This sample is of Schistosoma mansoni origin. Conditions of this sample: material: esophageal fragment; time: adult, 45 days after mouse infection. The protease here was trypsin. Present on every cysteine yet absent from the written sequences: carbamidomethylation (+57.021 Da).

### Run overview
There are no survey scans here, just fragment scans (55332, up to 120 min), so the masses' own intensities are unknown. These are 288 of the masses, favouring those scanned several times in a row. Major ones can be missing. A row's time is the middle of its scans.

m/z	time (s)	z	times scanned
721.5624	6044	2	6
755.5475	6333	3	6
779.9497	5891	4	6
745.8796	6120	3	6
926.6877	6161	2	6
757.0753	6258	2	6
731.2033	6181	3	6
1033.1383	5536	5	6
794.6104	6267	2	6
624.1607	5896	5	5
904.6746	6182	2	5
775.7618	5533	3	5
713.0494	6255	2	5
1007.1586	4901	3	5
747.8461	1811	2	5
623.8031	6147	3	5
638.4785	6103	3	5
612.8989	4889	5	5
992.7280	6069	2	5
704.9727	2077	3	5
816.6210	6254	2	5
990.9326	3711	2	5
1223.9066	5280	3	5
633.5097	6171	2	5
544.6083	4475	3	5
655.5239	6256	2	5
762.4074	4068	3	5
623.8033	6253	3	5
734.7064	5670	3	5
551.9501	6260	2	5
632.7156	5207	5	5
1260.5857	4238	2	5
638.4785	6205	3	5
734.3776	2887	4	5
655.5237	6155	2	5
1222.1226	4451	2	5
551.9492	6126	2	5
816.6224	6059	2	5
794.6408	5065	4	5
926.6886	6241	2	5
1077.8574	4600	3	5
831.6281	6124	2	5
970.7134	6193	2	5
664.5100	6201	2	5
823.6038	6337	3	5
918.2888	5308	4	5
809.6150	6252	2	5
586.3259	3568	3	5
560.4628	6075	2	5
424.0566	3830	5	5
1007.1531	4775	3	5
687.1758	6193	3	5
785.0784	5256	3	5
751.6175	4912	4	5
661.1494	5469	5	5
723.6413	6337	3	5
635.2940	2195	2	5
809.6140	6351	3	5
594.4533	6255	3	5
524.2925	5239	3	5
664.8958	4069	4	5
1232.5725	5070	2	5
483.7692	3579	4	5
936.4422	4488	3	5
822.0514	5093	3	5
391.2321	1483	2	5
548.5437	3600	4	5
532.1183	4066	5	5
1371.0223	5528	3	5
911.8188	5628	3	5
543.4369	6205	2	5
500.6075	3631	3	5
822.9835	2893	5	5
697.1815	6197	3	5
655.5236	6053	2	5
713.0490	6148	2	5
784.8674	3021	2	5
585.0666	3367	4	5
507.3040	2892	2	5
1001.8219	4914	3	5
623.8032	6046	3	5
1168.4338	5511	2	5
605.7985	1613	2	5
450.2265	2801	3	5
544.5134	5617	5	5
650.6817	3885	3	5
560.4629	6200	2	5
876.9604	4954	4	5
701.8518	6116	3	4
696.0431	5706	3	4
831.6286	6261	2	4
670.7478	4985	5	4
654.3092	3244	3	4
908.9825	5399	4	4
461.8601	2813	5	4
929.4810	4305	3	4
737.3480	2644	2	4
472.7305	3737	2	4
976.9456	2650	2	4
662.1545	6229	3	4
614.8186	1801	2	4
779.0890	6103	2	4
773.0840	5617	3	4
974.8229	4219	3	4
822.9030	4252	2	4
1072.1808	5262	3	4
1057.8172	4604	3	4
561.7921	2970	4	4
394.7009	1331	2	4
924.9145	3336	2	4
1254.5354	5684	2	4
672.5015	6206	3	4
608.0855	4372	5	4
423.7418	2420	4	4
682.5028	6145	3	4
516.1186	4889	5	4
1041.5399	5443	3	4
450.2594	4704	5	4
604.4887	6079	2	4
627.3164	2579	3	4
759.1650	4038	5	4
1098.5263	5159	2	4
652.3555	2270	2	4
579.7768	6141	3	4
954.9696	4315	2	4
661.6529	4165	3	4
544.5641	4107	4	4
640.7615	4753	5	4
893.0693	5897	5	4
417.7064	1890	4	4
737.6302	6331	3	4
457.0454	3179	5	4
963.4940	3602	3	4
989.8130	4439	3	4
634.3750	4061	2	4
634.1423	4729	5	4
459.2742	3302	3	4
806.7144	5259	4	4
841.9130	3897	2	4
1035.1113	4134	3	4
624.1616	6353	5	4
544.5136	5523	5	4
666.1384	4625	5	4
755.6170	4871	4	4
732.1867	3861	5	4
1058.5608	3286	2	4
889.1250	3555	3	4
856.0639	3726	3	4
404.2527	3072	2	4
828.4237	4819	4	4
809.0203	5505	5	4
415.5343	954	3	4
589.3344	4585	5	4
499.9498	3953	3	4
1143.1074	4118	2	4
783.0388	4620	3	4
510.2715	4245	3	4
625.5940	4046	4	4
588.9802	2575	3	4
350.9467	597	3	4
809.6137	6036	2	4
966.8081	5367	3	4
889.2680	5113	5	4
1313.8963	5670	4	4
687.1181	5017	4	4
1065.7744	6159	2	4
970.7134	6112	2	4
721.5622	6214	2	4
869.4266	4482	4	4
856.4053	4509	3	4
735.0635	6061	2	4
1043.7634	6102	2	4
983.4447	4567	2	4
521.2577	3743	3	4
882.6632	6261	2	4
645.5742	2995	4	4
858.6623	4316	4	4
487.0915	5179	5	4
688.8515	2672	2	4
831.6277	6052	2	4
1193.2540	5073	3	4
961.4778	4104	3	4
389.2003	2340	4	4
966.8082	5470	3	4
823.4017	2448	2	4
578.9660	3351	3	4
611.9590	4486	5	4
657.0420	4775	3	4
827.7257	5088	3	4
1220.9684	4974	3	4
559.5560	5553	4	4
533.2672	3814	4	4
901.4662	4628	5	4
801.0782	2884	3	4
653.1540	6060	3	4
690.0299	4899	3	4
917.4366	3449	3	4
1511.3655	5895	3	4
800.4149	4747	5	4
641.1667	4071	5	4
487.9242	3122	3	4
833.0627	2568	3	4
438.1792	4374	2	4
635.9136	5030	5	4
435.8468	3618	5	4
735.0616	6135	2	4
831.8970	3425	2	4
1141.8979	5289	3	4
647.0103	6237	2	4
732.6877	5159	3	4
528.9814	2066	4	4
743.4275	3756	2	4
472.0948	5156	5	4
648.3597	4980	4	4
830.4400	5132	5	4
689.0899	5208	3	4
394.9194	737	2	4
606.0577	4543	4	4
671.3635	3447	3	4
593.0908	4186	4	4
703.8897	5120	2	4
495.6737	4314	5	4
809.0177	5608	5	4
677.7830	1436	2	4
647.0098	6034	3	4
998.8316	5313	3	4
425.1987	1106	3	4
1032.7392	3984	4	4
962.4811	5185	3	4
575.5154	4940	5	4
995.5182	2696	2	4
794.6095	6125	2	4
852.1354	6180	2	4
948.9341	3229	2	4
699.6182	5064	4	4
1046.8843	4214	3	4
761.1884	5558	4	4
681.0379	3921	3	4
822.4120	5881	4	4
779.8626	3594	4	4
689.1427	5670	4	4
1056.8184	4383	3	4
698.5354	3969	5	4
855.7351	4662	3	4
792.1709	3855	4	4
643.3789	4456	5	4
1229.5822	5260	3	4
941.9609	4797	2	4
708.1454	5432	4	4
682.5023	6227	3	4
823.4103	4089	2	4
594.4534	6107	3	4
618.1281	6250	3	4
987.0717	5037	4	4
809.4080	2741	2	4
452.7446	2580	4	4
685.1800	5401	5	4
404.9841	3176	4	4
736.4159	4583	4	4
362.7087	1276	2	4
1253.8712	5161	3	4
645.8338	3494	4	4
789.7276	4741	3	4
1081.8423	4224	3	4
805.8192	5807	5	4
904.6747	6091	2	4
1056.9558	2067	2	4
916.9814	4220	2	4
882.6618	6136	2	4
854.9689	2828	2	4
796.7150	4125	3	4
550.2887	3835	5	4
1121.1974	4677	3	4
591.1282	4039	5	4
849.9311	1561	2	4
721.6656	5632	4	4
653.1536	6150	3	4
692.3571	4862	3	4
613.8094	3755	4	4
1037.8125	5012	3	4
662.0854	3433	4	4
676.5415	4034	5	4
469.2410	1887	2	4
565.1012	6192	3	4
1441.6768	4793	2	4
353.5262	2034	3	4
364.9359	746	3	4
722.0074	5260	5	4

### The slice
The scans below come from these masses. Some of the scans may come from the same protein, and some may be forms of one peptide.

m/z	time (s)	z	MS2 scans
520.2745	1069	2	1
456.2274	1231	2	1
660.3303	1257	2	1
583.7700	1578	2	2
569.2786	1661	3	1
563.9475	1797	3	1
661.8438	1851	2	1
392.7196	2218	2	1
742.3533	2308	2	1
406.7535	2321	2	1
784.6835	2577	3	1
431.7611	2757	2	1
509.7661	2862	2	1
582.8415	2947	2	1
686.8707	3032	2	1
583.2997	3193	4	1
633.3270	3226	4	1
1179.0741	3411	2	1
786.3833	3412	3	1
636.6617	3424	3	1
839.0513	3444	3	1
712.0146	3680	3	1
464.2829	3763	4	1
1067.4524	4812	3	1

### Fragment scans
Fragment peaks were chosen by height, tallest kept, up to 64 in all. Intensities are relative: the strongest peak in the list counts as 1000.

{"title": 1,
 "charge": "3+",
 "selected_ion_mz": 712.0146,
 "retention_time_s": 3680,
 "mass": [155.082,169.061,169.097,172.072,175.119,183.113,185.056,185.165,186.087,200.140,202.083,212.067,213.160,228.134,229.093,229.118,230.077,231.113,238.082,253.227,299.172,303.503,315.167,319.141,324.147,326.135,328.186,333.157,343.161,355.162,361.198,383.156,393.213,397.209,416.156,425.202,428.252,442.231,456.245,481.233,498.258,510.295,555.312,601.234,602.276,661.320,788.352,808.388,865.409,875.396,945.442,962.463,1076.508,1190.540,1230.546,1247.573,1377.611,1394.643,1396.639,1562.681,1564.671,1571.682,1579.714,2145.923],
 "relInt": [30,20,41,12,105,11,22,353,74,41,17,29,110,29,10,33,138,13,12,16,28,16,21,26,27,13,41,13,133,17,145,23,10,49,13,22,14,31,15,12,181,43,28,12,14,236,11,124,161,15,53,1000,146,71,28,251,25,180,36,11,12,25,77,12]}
Candidate peptides:
* VLDNLGQFGNNPGFYHWR: confident, 99%
Explained peaks:
* 155.08 = internal PG
* 172.07 = internal GN
* 175.12 = y1
* 185.17 = a2
* 186.09 = internal GQ
* 200.14 = internal NL-CO
* 202.08 = internal DN-CO
* 213.16 = b2
* 228.13 = internal NL
* 229.09 = internal NN
* 229.12 = internal LD
* 230.08 = internal DN
* 299.17 = internal LGQ
* 319.14 = internal FGN
* 324.15 = internal HW
* 328.19 = b3
* 333.16 = internal GQF
* 343.16 = internal LDN
* 361.20 = y2
* 425.20 = b4-NH3
* 442.23 = b4
* 456.25 = internal LDNL
* 481.23 = y3-NH3
* 498.26 = y3
* 555.31 = b5
* 602.28 = internal PGFYH
* 661.32 = y4
* 788.35 = internal PGFYHW
* 808.39 = y5
* 865.41 = y6
* 945.44 = y7-NH3
* 962.46 = y7
* 1076.51 = y8
* 1190.54 = y9
* 1230.55 = y10-NH3
* 1247.57 = y10
* 1377.61 = y11-NH3
* 1394.64 = y11
* 1562.68 = y13-NH3
* 1579.71 = y13

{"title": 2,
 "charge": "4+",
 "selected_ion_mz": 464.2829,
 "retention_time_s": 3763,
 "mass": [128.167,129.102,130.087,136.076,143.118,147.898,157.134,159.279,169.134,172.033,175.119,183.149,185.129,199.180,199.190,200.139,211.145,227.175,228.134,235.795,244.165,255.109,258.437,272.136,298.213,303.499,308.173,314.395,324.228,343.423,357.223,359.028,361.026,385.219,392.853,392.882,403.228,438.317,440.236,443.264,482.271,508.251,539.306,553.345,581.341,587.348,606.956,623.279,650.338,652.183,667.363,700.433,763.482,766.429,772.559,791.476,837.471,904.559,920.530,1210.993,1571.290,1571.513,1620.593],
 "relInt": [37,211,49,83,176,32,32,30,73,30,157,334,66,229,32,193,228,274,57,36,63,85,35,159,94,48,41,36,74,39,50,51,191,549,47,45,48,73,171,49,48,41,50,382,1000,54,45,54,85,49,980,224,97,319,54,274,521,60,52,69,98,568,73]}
Candidate peptides:
* DRLPVPILLAVGAVHQR: confident, 99%
Explained peaks:
* 157.13 = internal LA-CO
* 175.12 = y1
* 183.15 = internal LP-CO
* 185.13 = internal LA
* 199.18 = internal IL-CO
* 211.15 = internal LP
* 227.18 = internal IL
* 228.13 = internal AVG
* 255.11 = b2-NH3
* 272.14 = b2
* 298.21 = internal LLA
* 308.17 = internal AVH
* 324.23 = internal PIL
* 357.22 = a3
* 385.22 = b3
* 440.24 = y3
* 482.27 = b4
* 539.31 = y4
* 553.35 = a5
* 581.34 = b5
* 650.34 = y6-NH3
* 667.36 = y6
* 763.48 = a7
* 766.43 = y7
* 791.48 = b7
* 837.47 = y8
* 904.56 = b8

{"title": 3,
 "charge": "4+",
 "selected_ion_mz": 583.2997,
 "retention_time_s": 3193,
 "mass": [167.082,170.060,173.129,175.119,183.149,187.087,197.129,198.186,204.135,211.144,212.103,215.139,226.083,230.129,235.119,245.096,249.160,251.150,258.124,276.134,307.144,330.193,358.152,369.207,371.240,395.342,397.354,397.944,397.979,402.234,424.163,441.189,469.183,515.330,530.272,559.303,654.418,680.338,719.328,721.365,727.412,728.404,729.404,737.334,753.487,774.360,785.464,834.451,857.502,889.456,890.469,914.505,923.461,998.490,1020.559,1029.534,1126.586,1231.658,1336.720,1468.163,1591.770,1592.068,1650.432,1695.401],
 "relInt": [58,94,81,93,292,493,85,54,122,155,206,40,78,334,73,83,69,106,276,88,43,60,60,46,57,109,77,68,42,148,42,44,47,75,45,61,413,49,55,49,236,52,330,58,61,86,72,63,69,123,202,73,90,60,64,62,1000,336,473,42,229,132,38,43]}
Candidate peptides:
* AWENGWLHPIPDENRIPTGK: probable, 90%
Explained peaks:
* 204.14 = y2
* 230.13 = a2
* 249.16 = y5-H2O²⁺
* 258.12 = b2
* 358.15 = internal NGW
* 402.23 = y4
* 785.46 = y7
* 914.51 = y8
* 1029.53 = y9
* 1126.59 = y10
* 1336.72 = y12
Another precursor seems to contribute: GKWSAPM[+15.9949]IPNPNYKGIWTPR (4+, m/z 583.05): y1 175.12, b5 530.27, y4 559.30, y6 729.40, b7 774.36, y7 857.50, y8 1020.56, y10 1231.66

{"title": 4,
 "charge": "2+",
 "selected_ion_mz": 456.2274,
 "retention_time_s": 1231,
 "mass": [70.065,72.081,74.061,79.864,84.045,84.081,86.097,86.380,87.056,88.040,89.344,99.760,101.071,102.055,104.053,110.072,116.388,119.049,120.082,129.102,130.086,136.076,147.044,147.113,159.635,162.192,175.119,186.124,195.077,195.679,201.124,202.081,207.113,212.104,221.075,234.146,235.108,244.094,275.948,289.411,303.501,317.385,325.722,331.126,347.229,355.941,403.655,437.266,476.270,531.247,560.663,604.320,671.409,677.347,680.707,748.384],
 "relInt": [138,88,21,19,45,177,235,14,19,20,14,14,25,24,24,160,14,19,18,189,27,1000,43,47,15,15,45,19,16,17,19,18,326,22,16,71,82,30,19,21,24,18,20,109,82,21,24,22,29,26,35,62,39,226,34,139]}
Candidate peptides:
* YASNELSK: confident, 99%
Explained peaks:
* 84.05 = immonium E-H2O
* 84.08 = immonium K-NH3
* 86.10 = immonium L/I
* 87.06 = immonium N
* 102.06 = immonium E
* 129.10 = y1-H2O
* 130.09 = y1-NH3
* 136.08 = immonium Y
* 147.11 = y1
* 201.12 = internal LS
* 202.08 = internal SN
* 207.11 = a2
* 234.15 = y2
* 235.11 = b2
* 244.09 = internal NE
* 331.13 = internal SNE
* 347.23 = y3
* 476.27 = y4
* 677.35 = y6
* 748.38 = y7

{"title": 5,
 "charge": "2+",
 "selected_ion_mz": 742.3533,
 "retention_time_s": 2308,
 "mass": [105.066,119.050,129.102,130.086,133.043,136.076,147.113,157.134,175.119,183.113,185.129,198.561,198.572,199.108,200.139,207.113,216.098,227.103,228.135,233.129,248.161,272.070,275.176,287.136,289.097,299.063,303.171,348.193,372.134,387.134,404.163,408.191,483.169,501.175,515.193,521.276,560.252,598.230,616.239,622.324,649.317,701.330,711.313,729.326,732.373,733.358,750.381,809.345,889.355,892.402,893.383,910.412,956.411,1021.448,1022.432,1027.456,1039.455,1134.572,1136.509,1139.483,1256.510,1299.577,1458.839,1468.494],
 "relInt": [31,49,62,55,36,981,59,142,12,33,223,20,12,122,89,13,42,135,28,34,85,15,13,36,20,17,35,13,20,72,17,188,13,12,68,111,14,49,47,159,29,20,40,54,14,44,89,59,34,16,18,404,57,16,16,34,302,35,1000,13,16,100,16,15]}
Candidate peptides:
* LAYPECQTLCTK: confident, 99%
Explained peaks:
* 129.10 = y1-H2O
* 130.09 = y1-NH3
* 133.04 = immonium C(cam)
* 136.08 = immonium Y
* 147.11 = y1
* 157.13 = a2
* 185.13 = b2
* 199.11 = internal PE-CO
* 227.10 = internal PE
* 248.16 = y2
* 289.10 = internal CQ
* 348.19 = b3
* 387.13 = internal PEC
* 408.19 = y3
* 515.19 = internal PECQ
* 521.28 = y4
* 616.24 = internal PECQT
* 622.32 = y5
* 729.33 = internal PECQTL
* 732.37 = y6-H2O
* 750.38 = y6
* 892.40 = y7-H2O
* 893.38 = y7-NH3
* 910.41 = y7
* 1021.45 = y8-H2O
* 1022.43 = y8-NH3
* 1039.46 = y8
* 1136.51 = y9
* 1299.58 = y10

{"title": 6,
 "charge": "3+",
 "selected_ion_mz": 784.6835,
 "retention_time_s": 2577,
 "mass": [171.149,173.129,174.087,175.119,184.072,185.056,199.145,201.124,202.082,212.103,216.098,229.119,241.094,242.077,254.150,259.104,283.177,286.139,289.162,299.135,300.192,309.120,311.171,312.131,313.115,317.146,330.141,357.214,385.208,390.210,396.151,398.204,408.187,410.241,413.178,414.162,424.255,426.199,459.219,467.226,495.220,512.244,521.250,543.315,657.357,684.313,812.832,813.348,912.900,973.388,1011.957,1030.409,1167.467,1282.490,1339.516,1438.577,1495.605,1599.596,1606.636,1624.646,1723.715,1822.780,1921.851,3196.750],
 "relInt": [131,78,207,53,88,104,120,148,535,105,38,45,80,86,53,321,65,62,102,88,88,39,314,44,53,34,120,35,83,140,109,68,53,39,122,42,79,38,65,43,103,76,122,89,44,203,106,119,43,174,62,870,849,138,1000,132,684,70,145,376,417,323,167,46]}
Candidate peptides:
* NSGATVVVEGVGDHGCEYMTGGR: confident, 99%
Explained peaks:
* 171.15 = internal VV-CO
* 173.13 = internal TV-CO
* 174.09 = a2
* 175.12 = y1
* 184.07 = b2-H2O
* 185.06 = b2-NH3
* 199.15 = internal VV
* 201.12 = internal TV
* 202.08 = b2
* 216.10 = internal SGA
* 229.12 = internal VE
* 241.09 = b3-H2O
* 242.08 = b3-NH3
* 259.10 = b3
* 286.14 = internal VEG
* 289.16 = y3
* 300.19 = internal TVV
* 312.13 = b4-H2O
* 313.12 = b4-NH3
* 317.15 = internal SGAT
* 330.14 = b4
* 385.21 = internal VVEG
* 390.21 = y4
* 413.18 = b5-H2O
* 414.16 = b5-NH3
* 512.24 = b6-H2O
* 521.25 = y5
* 684.31 = y6
* 812.83 = y15²⁺
* 813.35 = y7
* 973.39 = y8
* 1011.96 = y19²⁺
* 1030.41 = y9
* 1167.47 = y10
* 1282.49 = y11
* 1339.52 = y12
* 1438.58 = y13
* 1495.61 = y14
* 1606.64 = y15-H2O
* 1624.65 = y15
* 1723.72 = y16
* 1822.78 = y17
* 1921.85 = y18

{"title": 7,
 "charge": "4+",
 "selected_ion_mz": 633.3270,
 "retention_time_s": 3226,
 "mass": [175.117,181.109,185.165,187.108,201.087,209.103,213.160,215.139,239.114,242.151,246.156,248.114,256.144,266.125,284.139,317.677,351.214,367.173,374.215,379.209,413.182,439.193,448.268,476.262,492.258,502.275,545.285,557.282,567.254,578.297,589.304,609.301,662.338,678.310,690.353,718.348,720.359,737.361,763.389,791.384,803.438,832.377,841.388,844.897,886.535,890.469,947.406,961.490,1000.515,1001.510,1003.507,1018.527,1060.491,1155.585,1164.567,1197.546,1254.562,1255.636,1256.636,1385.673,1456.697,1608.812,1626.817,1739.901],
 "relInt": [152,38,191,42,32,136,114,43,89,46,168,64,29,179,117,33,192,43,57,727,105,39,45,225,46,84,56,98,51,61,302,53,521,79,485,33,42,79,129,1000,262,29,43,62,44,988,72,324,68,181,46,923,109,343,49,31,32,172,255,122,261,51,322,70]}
Candidate peptides:
* HAGLPWELGIAETHQSLTSQQAR: confident, 99%
Explained peaks:
* 175.12 = y1
* 181.11 = a2
* 201.09 = internal AE
* 209.10 = b2
* 215.14 = internal LT
* 239.11 = internal TH
* 242.15 = internal AGL
* 246.16 = y2
* 248.11 = b3-H2O
* 256.14 = internal PW-CO
* 266.13 = b3
* 284.14 = internal PW
* 351.21 = a4
* 367.17 = internal THQ
* 374.22 = y3
* 379.21 = b4
* 413.18 = internal PWE
* 439.19 = internal AETH
* 448.27 = a5
* 476.26 = b5
* 502.28 = y4
* 578.30 = y10²⁺
* 589.30 = y5
* 662.34 = b6
* 690.35 = y6
* 763.39 = a7
* 791.38 = b7
* 803.44 = y7
* 890.47 = y8
* 961.49 = b9
* 1000.52 = y9-H2O
* 1001.51 = y9-NH3
* 1018.53 = y9
* 1155.59 = y10
* 1256.64 = y11
* 1385.67 = y12
* 1608.81 = y15-H2O
* 1626.82 = y15
* 1739.90 = y16

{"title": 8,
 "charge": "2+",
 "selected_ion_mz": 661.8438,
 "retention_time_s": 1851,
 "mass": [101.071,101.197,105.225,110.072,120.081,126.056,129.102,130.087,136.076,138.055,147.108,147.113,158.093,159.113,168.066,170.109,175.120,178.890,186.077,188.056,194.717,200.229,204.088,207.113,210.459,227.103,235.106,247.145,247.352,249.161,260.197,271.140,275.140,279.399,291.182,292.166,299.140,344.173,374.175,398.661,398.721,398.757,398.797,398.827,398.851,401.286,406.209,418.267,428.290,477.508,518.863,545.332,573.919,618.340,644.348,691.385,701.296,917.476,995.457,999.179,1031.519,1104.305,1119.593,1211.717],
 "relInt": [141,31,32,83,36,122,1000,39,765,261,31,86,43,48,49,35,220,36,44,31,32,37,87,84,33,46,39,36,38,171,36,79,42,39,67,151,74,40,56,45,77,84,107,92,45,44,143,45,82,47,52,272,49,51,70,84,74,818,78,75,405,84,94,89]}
Candidate peptides:
* YKNPEICSAIK: confident, 99%
Explained peaks:
* 129.10 = y1-H2O
* 130.09 = y1-NH3
* 136.08 = immonium Y
* 147.11 = y1
* 260.20 = y2
* 275.14 = b2-NH3
* 292.17 = b2
* 406.21 = b3
* 418.27 = y4
* 691.39 = y6
* 917.48 = y8
* 1031.52 = y9

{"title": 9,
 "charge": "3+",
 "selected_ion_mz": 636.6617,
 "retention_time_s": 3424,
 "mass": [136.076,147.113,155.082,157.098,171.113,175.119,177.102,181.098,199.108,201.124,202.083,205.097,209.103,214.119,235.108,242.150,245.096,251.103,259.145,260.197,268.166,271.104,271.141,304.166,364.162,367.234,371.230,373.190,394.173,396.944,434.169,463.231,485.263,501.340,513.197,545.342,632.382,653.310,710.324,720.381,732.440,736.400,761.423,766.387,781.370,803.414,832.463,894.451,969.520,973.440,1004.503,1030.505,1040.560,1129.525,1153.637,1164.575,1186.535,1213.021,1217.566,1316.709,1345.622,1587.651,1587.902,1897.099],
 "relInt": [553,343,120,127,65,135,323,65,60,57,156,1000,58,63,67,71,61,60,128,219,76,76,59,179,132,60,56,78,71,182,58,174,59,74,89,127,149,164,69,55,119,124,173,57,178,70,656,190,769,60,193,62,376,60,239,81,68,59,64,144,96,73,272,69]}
Candidate peptides:
* FGVNSSYLAHAEMLQIK: confident, 99%
Explained peaks:
* 136.08 = immonium Y
* 147.11 = y1
* 157.10 = internal GV
* 177.10 = a2
* 202.08 = internal NS
* 205.10 = b2
* 209.10 = internal AH
* 214.12 = internal VN
* 242.15 = internal LQ
* 251.10 = internal SY
* 260.20 = y2
* 271.14 = internal GVN
* 304.17 = b3
* 371.23 = y3-NH3
* 373.19 = internal MLQ
* 485.26 = y8²⁺
* 501.34 = y4
* 632.38 = y5
* 761.42 = y6
* 832.46 = y7
* 969.52 = y8
* 1040.56 = y9
* 1153.64 = y10
* 1316.71 = y11

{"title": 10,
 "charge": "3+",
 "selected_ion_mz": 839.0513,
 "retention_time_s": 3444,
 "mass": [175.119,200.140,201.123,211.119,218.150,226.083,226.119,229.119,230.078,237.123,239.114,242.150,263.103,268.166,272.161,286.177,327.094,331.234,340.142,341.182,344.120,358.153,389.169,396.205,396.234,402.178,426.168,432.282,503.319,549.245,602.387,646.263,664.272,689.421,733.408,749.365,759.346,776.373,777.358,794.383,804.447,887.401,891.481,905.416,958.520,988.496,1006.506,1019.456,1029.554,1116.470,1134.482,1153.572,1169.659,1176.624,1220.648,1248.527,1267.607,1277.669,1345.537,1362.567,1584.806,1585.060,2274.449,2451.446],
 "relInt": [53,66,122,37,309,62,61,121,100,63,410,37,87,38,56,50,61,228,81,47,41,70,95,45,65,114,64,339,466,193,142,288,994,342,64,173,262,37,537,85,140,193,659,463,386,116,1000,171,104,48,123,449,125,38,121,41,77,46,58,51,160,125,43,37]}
Candidate peptides:
* HTYFDLQNDNNFDSDSVATLAK: confident, 99%
Explained peaks:
* 200.14 = y2-H2O
* 201.12 = y2-NH3
* 211.12 = a2
* 218.15 = y2
* 230.08 = internal ND
* 239.11 = b2
* 242.15 = internal LQ
* 263.10 = internal FD
* 268.17 = internal ATL-H2O
* 272.16 = internal VAT
* 286.18 = internal ATL
* 331.23 = y3
* 344.12 = internal NDN
* 389.17 = internal SDSV
* 402.18 = b3
* 426.17 = internal YFD
* 432.28 = y4
* 503.32 = y5
* 549.25 = b4
* 602.39 = y6
* 646.26 = b5-H2O
* 664.27 = b5
* 689.42 = y7
* 749.37 = a6
* 759.35 = b6-H2O
* 777.36 = b6
* 804.45 = y8
* 887.40 = b7-H2O
* 891.48 = y9
* 905.42 = b7
* 988.50 = y10-H2O
* 1006.51 = y10
* 1019.46 = b8
* 1116.47 = b9-H2O
* 1134.48 = b9
* 1153.57 = y11
* 1248.53 = b10
* 1267.61 = y12
* 1345.54 = b11-NH3
* 1362.57 = b11
Another precursor seems to contribute: VETGIIKPGM[+15.9949]VVTFAPQGLSTEVK (3+, m/z 839.79): b2 229.12, y7 733.41, y9 958.52, y10 1029.55, y11 1176.62, y12 1277.67

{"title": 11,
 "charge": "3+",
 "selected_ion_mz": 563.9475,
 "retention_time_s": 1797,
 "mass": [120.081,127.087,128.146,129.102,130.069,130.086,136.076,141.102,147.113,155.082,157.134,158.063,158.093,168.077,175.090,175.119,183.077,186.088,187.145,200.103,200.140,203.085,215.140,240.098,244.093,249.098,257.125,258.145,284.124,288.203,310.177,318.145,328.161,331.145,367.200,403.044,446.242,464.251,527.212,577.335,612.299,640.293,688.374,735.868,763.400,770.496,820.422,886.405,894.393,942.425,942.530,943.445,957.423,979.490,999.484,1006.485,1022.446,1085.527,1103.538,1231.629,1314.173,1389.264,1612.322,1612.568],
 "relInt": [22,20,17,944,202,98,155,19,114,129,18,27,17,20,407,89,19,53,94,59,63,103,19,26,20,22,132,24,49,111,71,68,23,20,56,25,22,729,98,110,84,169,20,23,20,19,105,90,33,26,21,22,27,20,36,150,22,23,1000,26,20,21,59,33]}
Candidate peptides:
* MAQGAKPGEGGELPGYK: confident, 99%
Explained peaks:
* 127.09 = internal PG-CO
* 129.10 = y1-H2O
* 130.09 = y1-NH3
* 136.08 = immonium Y
* 147.11 = y1
* 155.08 = internal PG
* 158.09 = internal QG-CO
* 175.09 = a2
* 186.09 = internal QG
* 200.10 = internal AQ
* 200.14 = internal AK
* 203.09 = b2
* 244.09 = internal GEG
* 257.13 = internal AQG
* 284.12 = internal PGE
* 310.18 = y2
* 318.15 = internal PGY
* 328.16 = internal AQGA
* 331.15 = b3
* 367.20 = y3
* 446.24 = y4-H2O
* 464.25 = y4
* 527.21 = internal PGEGGE
* 577.34 = y5
* 688.37 = y6-H2O
* 735.87 = y15-NH3²⁺
* 763.40 = y7
* 820.42 = y8
* 1006.49 = y10
* 1085.53 = y11-H2O
* 1103.54 = y11
* 1231.63 = y12

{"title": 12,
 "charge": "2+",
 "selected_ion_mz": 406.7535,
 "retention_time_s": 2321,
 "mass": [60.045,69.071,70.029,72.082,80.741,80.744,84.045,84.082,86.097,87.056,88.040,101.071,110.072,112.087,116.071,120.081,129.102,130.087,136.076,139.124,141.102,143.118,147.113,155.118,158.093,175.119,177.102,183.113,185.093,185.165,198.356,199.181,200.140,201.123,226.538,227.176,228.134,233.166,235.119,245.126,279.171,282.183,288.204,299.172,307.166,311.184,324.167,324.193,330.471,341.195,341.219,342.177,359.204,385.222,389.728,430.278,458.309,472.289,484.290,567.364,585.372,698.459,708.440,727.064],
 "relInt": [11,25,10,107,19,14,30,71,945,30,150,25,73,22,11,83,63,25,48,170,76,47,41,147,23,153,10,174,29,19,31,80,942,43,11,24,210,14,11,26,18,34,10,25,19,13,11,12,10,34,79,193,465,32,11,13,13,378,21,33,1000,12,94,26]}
Candidate peptides:
* NILIPSR: confident, 99%
Explained peaks:
* 60.05 = immonium S
* 86.10 = immonium L/I
* 87.06 = a1
* 112.09 = immonium R-NH3
* 158.09 = y1-NH3
* 175.12 = y1
* 185.09 = internal PS
* 199.18 = internal IL-CO
* 200.14 = a2
* 227.18 = internal IL
* 228.13 = b2
* 245.13 = y2-NH3
* 324.19 = b3-NH3
* 341.20 = y3-H2O
* 341.22 = b3
* 342.18 = y3-NH3
* 359.20 = y3
* 472.29 = y4
* 567.36 = y5-H2O
* 585.37 = y5
* 698.46 = y6

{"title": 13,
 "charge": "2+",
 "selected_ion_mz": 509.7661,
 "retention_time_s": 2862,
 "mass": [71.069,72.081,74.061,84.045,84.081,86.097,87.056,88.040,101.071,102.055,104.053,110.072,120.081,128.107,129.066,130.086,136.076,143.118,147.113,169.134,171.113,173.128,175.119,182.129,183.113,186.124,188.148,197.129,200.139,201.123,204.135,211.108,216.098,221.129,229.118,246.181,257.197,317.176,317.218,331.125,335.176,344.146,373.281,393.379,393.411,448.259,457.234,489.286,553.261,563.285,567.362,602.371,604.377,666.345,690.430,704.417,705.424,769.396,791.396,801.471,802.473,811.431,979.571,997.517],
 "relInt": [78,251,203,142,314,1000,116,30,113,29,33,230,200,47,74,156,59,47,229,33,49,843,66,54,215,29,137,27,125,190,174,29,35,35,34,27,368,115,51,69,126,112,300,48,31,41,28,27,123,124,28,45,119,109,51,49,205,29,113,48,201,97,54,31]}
Candidate peptides:
* QVDLDLMGK: confident, 99%
Explained peaks:
* 72.08 = immonium V
* 84.05 = immonium Q-NH3
* 84.08 = immonium K-NH3
* 86.10 = immonium L/I
* 88.04 = immonium D
* 101.07 = a1
* 104.05 = immonium M
* 130.09 = y1-NH3
* 147.11 = y1
* 186.12 = y2-H2O
* 200.14 = a2
* 204.14 = y2
* 211.11 = b2-NH3
* 335.18 = y3
* 344.15 = internal DLD
* 448.26 = y4
* 553.26 = b5-H2O
* 563.29 = y5
* 666.35 = b6-H2O
* 791.40 = y7
Another precursor seems to contribute: SLTNDWEDHLAVK (3+, m/z 509.92): b2 201.12, y2 246.18, y3 317.22, y5 567.36, y7 811.43, y8 997.52

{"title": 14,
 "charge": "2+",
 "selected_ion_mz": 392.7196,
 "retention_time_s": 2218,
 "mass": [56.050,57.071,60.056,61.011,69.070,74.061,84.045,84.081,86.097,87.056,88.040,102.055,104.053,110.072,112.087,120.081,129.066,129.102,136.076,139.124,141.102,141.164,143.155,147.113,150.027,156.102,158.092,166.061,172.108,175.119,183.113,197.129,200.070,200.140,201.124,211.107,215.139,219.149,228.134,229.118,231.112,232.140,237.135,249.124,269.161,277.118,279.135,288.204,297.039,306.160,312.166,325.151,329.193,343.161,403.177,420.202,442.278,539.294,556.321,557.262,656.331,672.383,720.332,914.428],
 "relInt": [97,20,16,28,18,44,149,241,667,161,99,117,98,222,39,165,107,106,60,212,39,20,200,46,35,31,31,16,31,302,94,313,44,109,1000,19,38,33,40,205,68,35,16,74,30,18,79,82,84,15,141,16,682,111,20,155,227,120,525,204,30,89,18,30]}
Candidate peptides:
* DLNIPGR: confident, 99%
Explained peaks:
* 86.10 = immonium L/I
* 87.06 = immonium N
* 88.04 = a1
* 112.09 = immonium R-NH3
* 158.09 = y1-NH3
* 175.12 = y1
* 200.14 = internal LN-CO
* 201.12 = a2
* 211.11 = b2-H2O
* 228.13 = internal LN
* 229.12 = b2
* 232.14 = y2
* 312.17 = y3-NH3
* 325.15 = b3-H2O
* 329.19 = y3
* 343.16 = b3
* 442.28 = y4
* 539.29 = y5-NH3
* 556.32 = y5

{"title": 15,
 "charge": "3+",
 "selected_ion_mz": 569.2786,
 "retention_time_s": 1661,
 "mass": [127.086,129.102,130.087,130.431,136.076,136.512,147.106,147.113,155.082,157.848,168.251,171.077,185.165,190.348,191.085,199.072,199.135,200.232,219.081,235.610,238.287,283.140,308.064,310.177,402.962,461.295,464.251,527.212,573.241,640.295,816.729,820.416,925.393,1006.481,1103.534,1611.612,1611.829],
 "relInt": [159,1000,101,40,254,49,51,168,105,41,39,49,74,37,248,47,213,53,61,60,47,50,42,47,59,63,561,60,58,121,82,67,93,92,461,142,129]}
Relative to scan 11, the neutral mass is about 15.99 Da heavier. Shared peaks include scan 11's y1, y2, y4, y8, y10 and y11. Moved by the same mass: scan 11's b2 to 219.08.
Candidate peptides:
* M[+15.9949]AQGAKPGEGGELPGYK: probable, 90%
Explained peaks:
* 129.10 = y1-H2O
* 130.09 = y1-NH3
* 136.08 = immonium Y
* 147.11 = y1
* 155.08 = b2-CH4SO
* 191.09 = a2
* 219.08 = b2
* 283.14 = b3-CH4SO
* 310.18 = y2
* 464.25 = y4
* 527.21 = internal PGEGGE
* 820.42 = y8
* 1006.48 = y10
* 1103.53 = y11

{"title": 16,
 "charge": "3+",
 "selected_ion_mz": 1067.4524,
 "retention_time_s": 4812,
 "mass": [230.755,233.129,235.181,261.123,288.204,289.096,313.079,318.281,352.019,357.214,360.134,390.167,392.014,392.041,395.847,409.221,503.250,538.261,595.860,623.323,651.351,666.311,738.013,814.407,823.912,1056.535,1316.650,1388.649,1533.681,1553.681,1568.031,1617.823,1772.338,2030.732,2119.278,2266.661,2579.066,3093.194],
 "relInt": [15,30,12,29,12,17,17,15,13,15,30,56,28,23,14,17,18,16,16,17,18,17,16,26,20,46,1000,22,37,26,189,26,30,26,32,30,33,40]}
Candidate peptides:
* GACACDEDTGDGSGVMTSIPYEIYLEYAR: probable, 90%
Explained peaks:
* 261.12 = y4-NH3²⁺
* 289.10 = b3
* 360.13 = b4
* 390.17 = internal PYE
* 409.22 = y3
* 503.25 = internal IPYE
* 538.26 = y4
* 651.35 = y5
* 666.31 = internal PYEIY
* 814.41 = y6
* 1056.54 = y8
* 1316.65 = y10
* 1617.82 = y13

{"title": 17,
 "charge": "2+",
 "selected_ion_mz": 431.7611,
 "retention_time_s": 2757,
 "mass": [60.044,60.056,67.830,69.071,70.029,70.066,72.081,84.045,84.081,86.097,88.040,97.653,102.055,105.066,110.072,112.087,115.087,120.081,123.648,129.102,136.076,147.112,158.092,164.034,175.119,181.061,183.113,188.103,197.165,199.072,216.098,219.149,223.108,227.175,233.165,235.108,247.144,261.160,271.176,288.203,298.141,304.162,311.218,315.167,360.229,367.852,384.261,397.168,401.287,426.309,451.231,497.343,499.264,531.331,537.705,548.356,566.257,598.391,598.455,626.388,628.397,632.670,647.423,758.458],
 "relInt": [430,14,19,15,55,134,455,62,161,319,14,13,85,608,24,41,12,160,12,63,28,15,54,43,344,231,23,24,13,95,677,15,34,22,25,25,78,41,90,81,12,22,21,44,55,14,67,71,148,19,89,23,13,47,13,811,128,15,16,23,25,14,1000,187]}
Candidate peptides:
* SQVFLLR: confident, 99%
Explained peaks:
* 60.04 = a1
* 72.08 = immonium V
* 84.05 = immonium Q-NH3
* 86.10 = immonium L/I
* 112.09 = immonium R-NH3
* 120.08 = immonium F
* 158.09 = y1-NH3
* 175.12 = y1
* 188.10 = a2
* 199.07 = b2-NH3
* 216.10 = b2
* 219.15 = internal VF-CO
* 227.18 = internal LL
* 233.17 = internal FL-CO
* 247.14 = internal VF
* 261.16 = internal FL
* 271.18 = y2-NH3
* 288.20 = y2
* 298.14 = b3-NH3
* 315.17 = b3
* 360.23 = internal VFL
* 384.26 = y3-NH3
* 401.29 = y3
* 531.33 = y4-NH3
* 548.36 = y4
* 647.42 = y5
* 758.46 = y6-NH3
Another precursor seems to contribute: KLAIAEVDFER (3+, m/z 430.91): y2 304.16, b4 426.31, y3 451.23, b5 497.34, y4 566.26, b6 626.39

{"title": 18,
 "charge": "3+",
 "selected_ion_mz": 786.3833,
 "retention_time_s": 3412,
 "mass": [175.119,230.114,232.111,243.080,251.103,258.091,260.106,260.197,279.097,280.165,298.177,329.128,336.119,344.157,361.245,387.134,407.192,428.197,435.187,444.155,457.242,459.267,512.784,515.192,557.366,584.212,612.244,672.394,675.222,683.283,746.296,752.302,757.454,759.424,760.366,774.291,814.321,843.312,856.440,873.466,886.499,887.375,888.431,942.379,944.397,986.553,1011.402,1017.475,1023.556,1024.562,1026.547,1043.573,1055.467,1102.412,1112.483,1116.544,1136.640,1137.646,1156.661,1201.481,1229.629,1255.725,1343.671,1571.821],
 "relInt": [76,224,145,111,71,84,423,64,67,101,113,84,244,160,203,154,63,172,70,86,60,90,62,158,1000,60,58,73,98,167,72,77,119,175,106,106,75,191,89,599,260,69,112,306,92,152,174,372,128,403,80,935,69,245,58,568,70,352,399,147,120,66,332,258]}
Candidate peptides:
* VCPAPCEGACVLGINSDPVTIK: confident, 99%
Explained peaks:
* 232.11 = a2
* 258.09 = internal CP
* 260.11 = b2
* 260.20 = y2
* 280.17 = internal PVT-H2O
* 298.18 = internal PVT
* 329.13 = internal CPA
* 361.25 = y3
* 387.13 = internal PCE
* 428.20 = b4
* 444.16 = internal PCEG
* 515.19 = internal PCEGA
* 557.37 = y5
* 612.24 = internal PAPCEG
* 672.39 = y6
* 675.22 = internal PCEGAC
* 759.42 = y7
* 814.32 = b7
* 856.44 = y8-NH3
* 873.47 = y8
* 942.38 = b9
* 986.55 = y9
* 1026.55 = y10-NH3
* 1043.57 = y10
* 1102.41 = b10
* 1156.66 = y11
* 1201.48 = b11
* 1255.73 = y12
Another precursor seems to contribute: TQNIVEQWDNLGR (2+, m/z 786.89): y1 175.12, b2 230.11, b3 344.16, b4 457.24, y4 459.27, y7 888.43, y8 1017.48, y9 1116.54, y10 1229.63, y11 1343.67

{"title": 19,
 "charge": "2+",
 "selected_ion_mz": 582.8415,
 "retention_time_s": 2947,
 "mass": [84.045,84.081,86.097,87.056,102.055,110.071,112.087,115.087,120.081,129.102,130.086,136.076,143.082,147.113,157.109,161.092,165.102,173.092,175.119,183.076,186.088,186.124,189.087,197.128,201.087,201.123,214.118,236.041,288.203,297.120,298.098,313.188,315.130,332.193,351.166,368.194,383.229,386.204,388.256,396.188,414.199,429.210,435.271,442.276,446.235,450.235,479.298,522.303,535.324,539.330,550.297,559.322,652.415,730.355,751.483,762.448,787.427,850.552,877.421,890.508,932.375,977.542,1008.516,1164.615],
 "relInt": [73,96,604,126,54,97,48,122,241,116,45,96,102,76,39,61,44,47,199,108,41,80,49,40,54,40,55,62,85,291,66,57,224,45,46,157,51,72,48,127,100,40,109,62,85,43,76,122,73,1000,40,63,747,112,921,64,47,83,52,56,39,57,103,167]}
Candidate peptides:
* EANVVLPPLGR: confident, 99%
Explained peaks:
* 84.05 = immonium E-H2O
* 86.10 = immonium L/I
* 87.06 = immonium N
* 102.06 = a1
* 112.09 = immonium R-NH3
* 157.11 = y1-H2O
* 173.09 = a2
* 175.12 = y1
* 183.08 = b2-H2O
* 186.09 = internal AN
* 186.12 = internal NV-CO
* 201.09 = b2
* 214.12 = internal NV
* 297.12 = b3-H2O
* 313.19 = internal NVV
* 315.13 = b3
* 386.20 = a4
* 396.19 = b4-H2O
* 414.20 = b4
* 442.28 = y4
* 522.30 = y5-NH3
* 539.33 = y5
* 652.42 = y6
* 751.48 = y7
* 850.55 = y8
Another precursor seems to contribute: TSSGANIFGALK (2+, m/z 583.31): y1 147.11, b2 189.09, y4 388.26, y5 535.32, y7 762.45, y9 890.51, y10 977.54

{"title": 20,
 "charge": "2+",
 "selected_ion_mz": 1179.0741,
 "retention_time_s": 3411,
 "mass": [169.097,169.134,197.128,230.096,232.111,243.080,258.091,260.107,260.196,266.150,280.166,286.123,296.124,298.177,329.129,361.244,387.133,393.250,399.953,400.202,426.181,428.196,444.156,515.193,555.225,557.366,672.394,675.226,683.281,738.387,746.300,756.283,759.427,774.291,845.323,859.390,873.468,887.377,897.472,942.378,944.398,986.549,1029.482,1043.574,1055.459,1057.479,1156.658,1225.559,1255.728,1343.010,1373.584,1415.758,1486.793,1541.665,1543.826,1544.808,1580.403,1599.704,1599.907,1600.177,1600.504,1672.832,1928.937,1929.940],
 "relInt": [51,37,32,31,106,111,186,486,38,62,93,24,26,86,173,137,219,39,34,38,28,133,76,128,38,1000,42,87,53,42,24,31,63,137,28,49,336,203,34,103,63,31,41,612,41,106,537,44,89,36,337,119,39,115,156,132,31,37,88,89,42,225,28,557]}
Same neutral mass as scan 18, in a different charge state and at about the same time. The peaks in common include scan 18's y5, y6, y7, y8, y9, y10, y11 and y12.
Candidate peptides:
* VCPAPCEGACVLGINSDPVTIK: confident, 99%
Explained peaks:
* 169.10 = internal PA
* 169.13 = internal PV-CO
* 197.13 = internal PV
* 230.10 = internal CP-CO
* 232.11 = a2
* 258.09 = internal CP
* 260.11 = b2
* 260.20 = y2
* 266.15 = internal PAP
* 280.17 = internal PVT-H2O
* 298.18 = internal PVT
* 329.13 = internal CPA
* 361.24 = y3
* 387.13 = internal PCE
* 400.20 = a4
* 426.18 = internal CPAP
* 428.20 = b4
* 444.16 = internal PCEG
* 515.19 = internal PCEGA
* 555.23 = internal PAPCE
* 557.37 = y5
* 672.39 = y6
* 675.23 = internal PCEGAC
* 759.43 = y7
* 873.47 = y8
* 942.38 = b9
* 986.55 = y9
* 1043.57 = y10
* 1156.66 = y11
* 1255.73 = y12
* 1415.76 = y13
* 1486.79 = y14
* 1543.83 = y15
* 1929.94 = y18

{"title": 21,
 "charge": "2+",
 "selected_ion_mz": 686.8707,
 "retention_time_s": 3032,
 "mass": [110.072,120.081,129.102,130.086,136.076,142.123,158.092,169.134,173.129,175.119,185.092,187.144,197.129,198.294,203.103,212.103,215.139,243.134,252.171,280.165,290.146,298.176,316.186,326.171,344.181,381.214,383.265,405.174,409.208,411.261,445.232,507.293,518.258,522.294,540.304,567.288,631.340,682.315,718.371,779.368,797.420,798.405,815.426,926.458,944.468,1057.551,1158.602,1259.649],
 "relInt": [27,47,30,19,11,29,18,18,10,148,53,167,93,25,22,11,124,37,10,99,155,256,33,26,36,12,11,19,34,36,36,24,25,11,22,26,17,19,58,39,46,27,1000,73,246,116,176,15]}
Candidate peptides:
* ITTLEPSIIDDR: confident, 99%
Explained peaks:
* 158.09 = y1-NH3
* 175.12 = y1
* 185.09 = internal PS
* 187.14 = a2
* 197.13 = b2-H2O
* 203.10 = internal TT
* 215.14 = b2
* 243.13 = internal LE
* 290.15 = y2
* 298.18 = b3-H2O
* 316.19 = b3
* 326.17 = internal TLE-H2O
* 344.18 = internal TLE
* 405.17 = y3
* 411.26 = b4-H2O
* 445.23 = internal TTLE
* 518.26 = y4
* 540.30 = b5-H2O
* 631.34 = y5
* 718.37 = y6
* 797.42 = y7-H2O
* 798.41 = y7-NH3
* 815.43 = y7
* 926.46 = y8-H2O
* 944.47 = y8
* 1057.55 = y9
* 1158.60 = y10
* 1259.65 = y11

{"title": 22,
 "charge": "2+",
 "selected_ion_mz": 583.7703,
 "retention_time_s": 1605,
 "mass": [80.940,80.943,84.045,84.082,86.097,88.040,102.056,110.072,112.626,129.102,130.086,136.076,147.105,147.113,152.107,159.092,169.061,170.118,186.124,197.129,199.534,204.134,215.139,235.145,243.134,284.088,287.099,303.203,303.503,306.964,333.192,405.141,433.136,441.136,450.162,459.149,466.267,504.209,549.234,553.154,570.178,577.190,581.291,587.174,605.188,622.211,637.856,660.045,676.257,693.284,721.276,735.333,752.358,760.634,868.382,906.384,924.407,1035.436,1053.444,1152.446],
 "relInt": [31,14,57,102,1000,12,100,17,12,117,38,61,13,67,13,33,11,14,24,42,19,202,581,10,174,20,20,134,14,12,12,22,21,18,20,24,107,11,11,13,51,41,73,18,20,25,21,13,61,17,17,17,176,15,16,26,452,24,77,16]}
Candidate peptides:
* LEGDGNDYVGK: confident, 99%
Explained peaks:
* 84.05 = immonium E-H2O
* 84.08 = immonium K-NH3
* 86.10 = immonium L/I
* 88.04 = immonium D
* 102.06 = immonium E
* 129.10 = y1-H2O
* 130.09 = y1-NH3
* 136.08 = immonium Y
* 147.11 = y1
* 186.12 = y2-H2O
* 204.13 = y2
* 215.14 = a2
* 243.13 = b2
* 287.10 = internal DGN
* 303.20 = y3
* 450.16 = internal GNDY
* 466.27 = y4
* 581.29 = y5
* 735.33 = y7-NH3
* 752.36 = y7
* 924.41 = y9
* 1035.44 = y10-H2O
* 1053.44 = y10

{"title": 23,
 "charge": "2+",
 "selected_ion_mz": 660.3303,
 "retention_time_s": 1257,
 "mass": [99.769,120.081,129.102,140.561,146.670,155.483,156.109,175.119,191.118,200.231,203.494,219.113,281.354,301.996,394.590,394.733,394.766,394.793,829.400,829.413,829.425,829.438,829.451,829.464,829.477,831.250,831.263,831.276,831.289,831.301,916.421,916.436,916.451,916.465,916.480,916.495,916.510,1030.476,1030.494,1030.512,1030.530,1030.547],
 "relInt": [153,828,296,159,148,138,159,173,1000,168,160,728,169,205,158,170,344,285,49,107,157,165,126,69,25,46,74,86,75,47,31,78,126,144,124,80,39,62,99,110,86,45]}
Candidate peptides:
* AFANSPEHYKR: confident, 99%
Explained peaks:
* 120.08 = immonium F
* 175.12 = y1
* 191.12 = a2
* 219.11 = b2
* 829.43 = y6
* 916.47 = y7
* 1030.51 = y8

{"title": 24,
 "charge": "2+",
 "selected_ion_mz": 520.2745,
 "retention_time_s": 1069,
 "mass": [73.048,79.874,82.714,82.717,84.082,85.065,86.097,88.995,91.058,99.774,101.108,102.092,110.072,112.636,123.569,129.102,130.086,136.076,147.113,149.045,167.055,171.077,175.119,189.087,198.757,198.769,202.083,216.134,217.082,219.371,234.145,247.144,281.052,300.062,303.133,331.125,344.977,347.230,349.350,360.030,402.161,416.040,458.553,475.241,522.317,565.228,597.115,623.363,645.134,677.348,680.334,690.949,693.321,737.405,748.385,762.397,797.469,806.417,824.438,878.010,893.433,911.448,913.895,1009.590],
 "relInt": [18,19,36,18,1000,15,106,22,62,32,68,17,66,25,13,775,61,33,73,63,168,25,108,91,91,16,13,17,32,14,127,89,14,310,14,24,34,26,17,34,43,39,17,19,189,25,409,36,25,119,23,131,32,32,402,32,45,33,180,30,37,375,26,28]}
Against scan 4, this peptide measures about 128.09 Da heavier. The peaks in common include scan 4's y1, y2, y3, y6 and y7.
Candidate peptides:
* KYASNELSK: confident, 99%
Explained peaks:
* 84.08 = immonium K-NH3
* 86.10 = immonium L/I
* 101.11 = a1
* 129.10 = y1-H2O
* 130.09 = y1-NH3
* 136.08 = immonium Y
* 147.11 = y1
* 216.13 = y2-H2O
* 234.15 = y2
* 331.13 = internal SNE
* 347.23 = y3
* 402.16 = internal ASNE
* 677.35 = y6
* 693.32 = b6
* 748.39 = y7
* 893.43 = b8
* 911.45 = y8

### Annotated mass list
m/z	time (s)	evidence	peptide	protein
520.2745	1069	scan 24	KYASNELSK	glutamate synthase (NADH) (A0A3Q0KL96)
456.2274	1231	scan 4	YASNELSK	glutamate synthase (NADH) (A0A3Q0KL96)
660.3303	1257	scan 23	AFANSPEHYKR	glutamate synthase (NADH) (A0A3Q0KL96)
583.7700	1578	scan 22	LEGDGNDYVGK	glutamate synthase (NADH) (A0A3Q0KL96)
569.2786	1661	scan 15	M[+15.9949]AQGAKPGEGGELPGYK	glutamate synthase (NADH) (A0A3Q0KL96)
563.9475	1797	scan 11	MAQGAKPGEGGELPGYK	glutamate synthase (NADH) (A0A3Q0KL96)
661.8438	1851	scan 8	YKNPEICSAIK	glutamate synthase (NADH) (A0A3Q0KL96)
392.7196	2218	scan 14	DLNIPGR	glutamate synthase (NADH) (A0A3Q0KL96)
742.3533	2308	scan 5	LAYPECQTLCTK	glutamate synthase (NADH) (A0A3Q0KL96)
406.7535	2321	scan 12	NILIPSR	glutamate synthase (NADH) (A0A3Q0KL96)
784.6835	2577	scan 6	NSGATVVVEGVGDHGCEYMTGGR	glutamate synthase (NADH) (A0A3Q0KL96)
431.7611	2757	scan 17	SQVFLLR	glutamate synthase (NADH) (A0A3Q0KL96)
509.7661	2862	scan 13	QVDLDLMGK	glutamate synthase (NADH) (A0A3Q0KL96)
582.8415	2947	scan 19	EANVVLPPLGR	glutamate synthase (NADH) (A0A3Q0KL96)
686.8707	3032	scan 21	ITTLEPSIIDDR	glutamate synthase (NADH) (A0A3Q0KL96)
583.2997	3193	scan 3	AWENGWLHPIPDENRIPTGK	glutamate synthase (NADH) (A0A3Q0KL96)
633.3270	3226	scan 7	HAGLPWELGIAETHQSLTSQQAR	glutamate synthase (NADH) (A0A3Q0KL96)
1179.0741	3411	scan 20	VCPAPCEGACVLGINSDPVTIK	glutamate synthase (NADH) (A0A3Q0KL96)
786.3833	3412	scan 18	VCPAPCEGACVLGINSDPVTIK	glutamate synthase (NADH) (A0A3Q0KL96)
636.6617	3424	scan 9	FGVNSSYLAHAEMLQIK	glutamate synthase (NADH) (A0A3Q0KL96)
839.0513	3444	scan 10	HTYFDLQNDNNFDSDSVATLAK	glutamate synthase (NADH) (A0A3Q0KL96)
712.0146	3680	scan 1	VLDNLGQFGNNPGFYHWR	glutamate synthase (NADH) (A0A3Q0KL96)
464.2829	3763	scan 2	DRLPVPILLAVGAVHQR	glutamate synthase (NADH) (A0A3Q0KL96)
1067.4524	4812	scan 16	GACACDEDTGDGSGVMTSIPYEIYLEYAR	glutamate synthase (NADH) (A0A3Q0KL96)

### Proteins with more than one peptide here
- Scans 1, 2, 3, 4, 5, 6, 7, 8, 9, 10, 11, 12, 13, 14, 15, 16, 17, 18, 19, 20, 21, 22, 23 and 24: 22 peptides of glutamate synthase (NADH) (A0A3Q0KL96). These scans cover residues 55-94, 173-188, 463-485, 567-573, 674-690, 827-856, 969-979, 986-1019, 1111-1133, 1387-1397, 1452-1474, 1718-1739, 1749-1768, 1889-1895, 1921-1942 and 2135-2143 of its 2159 residues.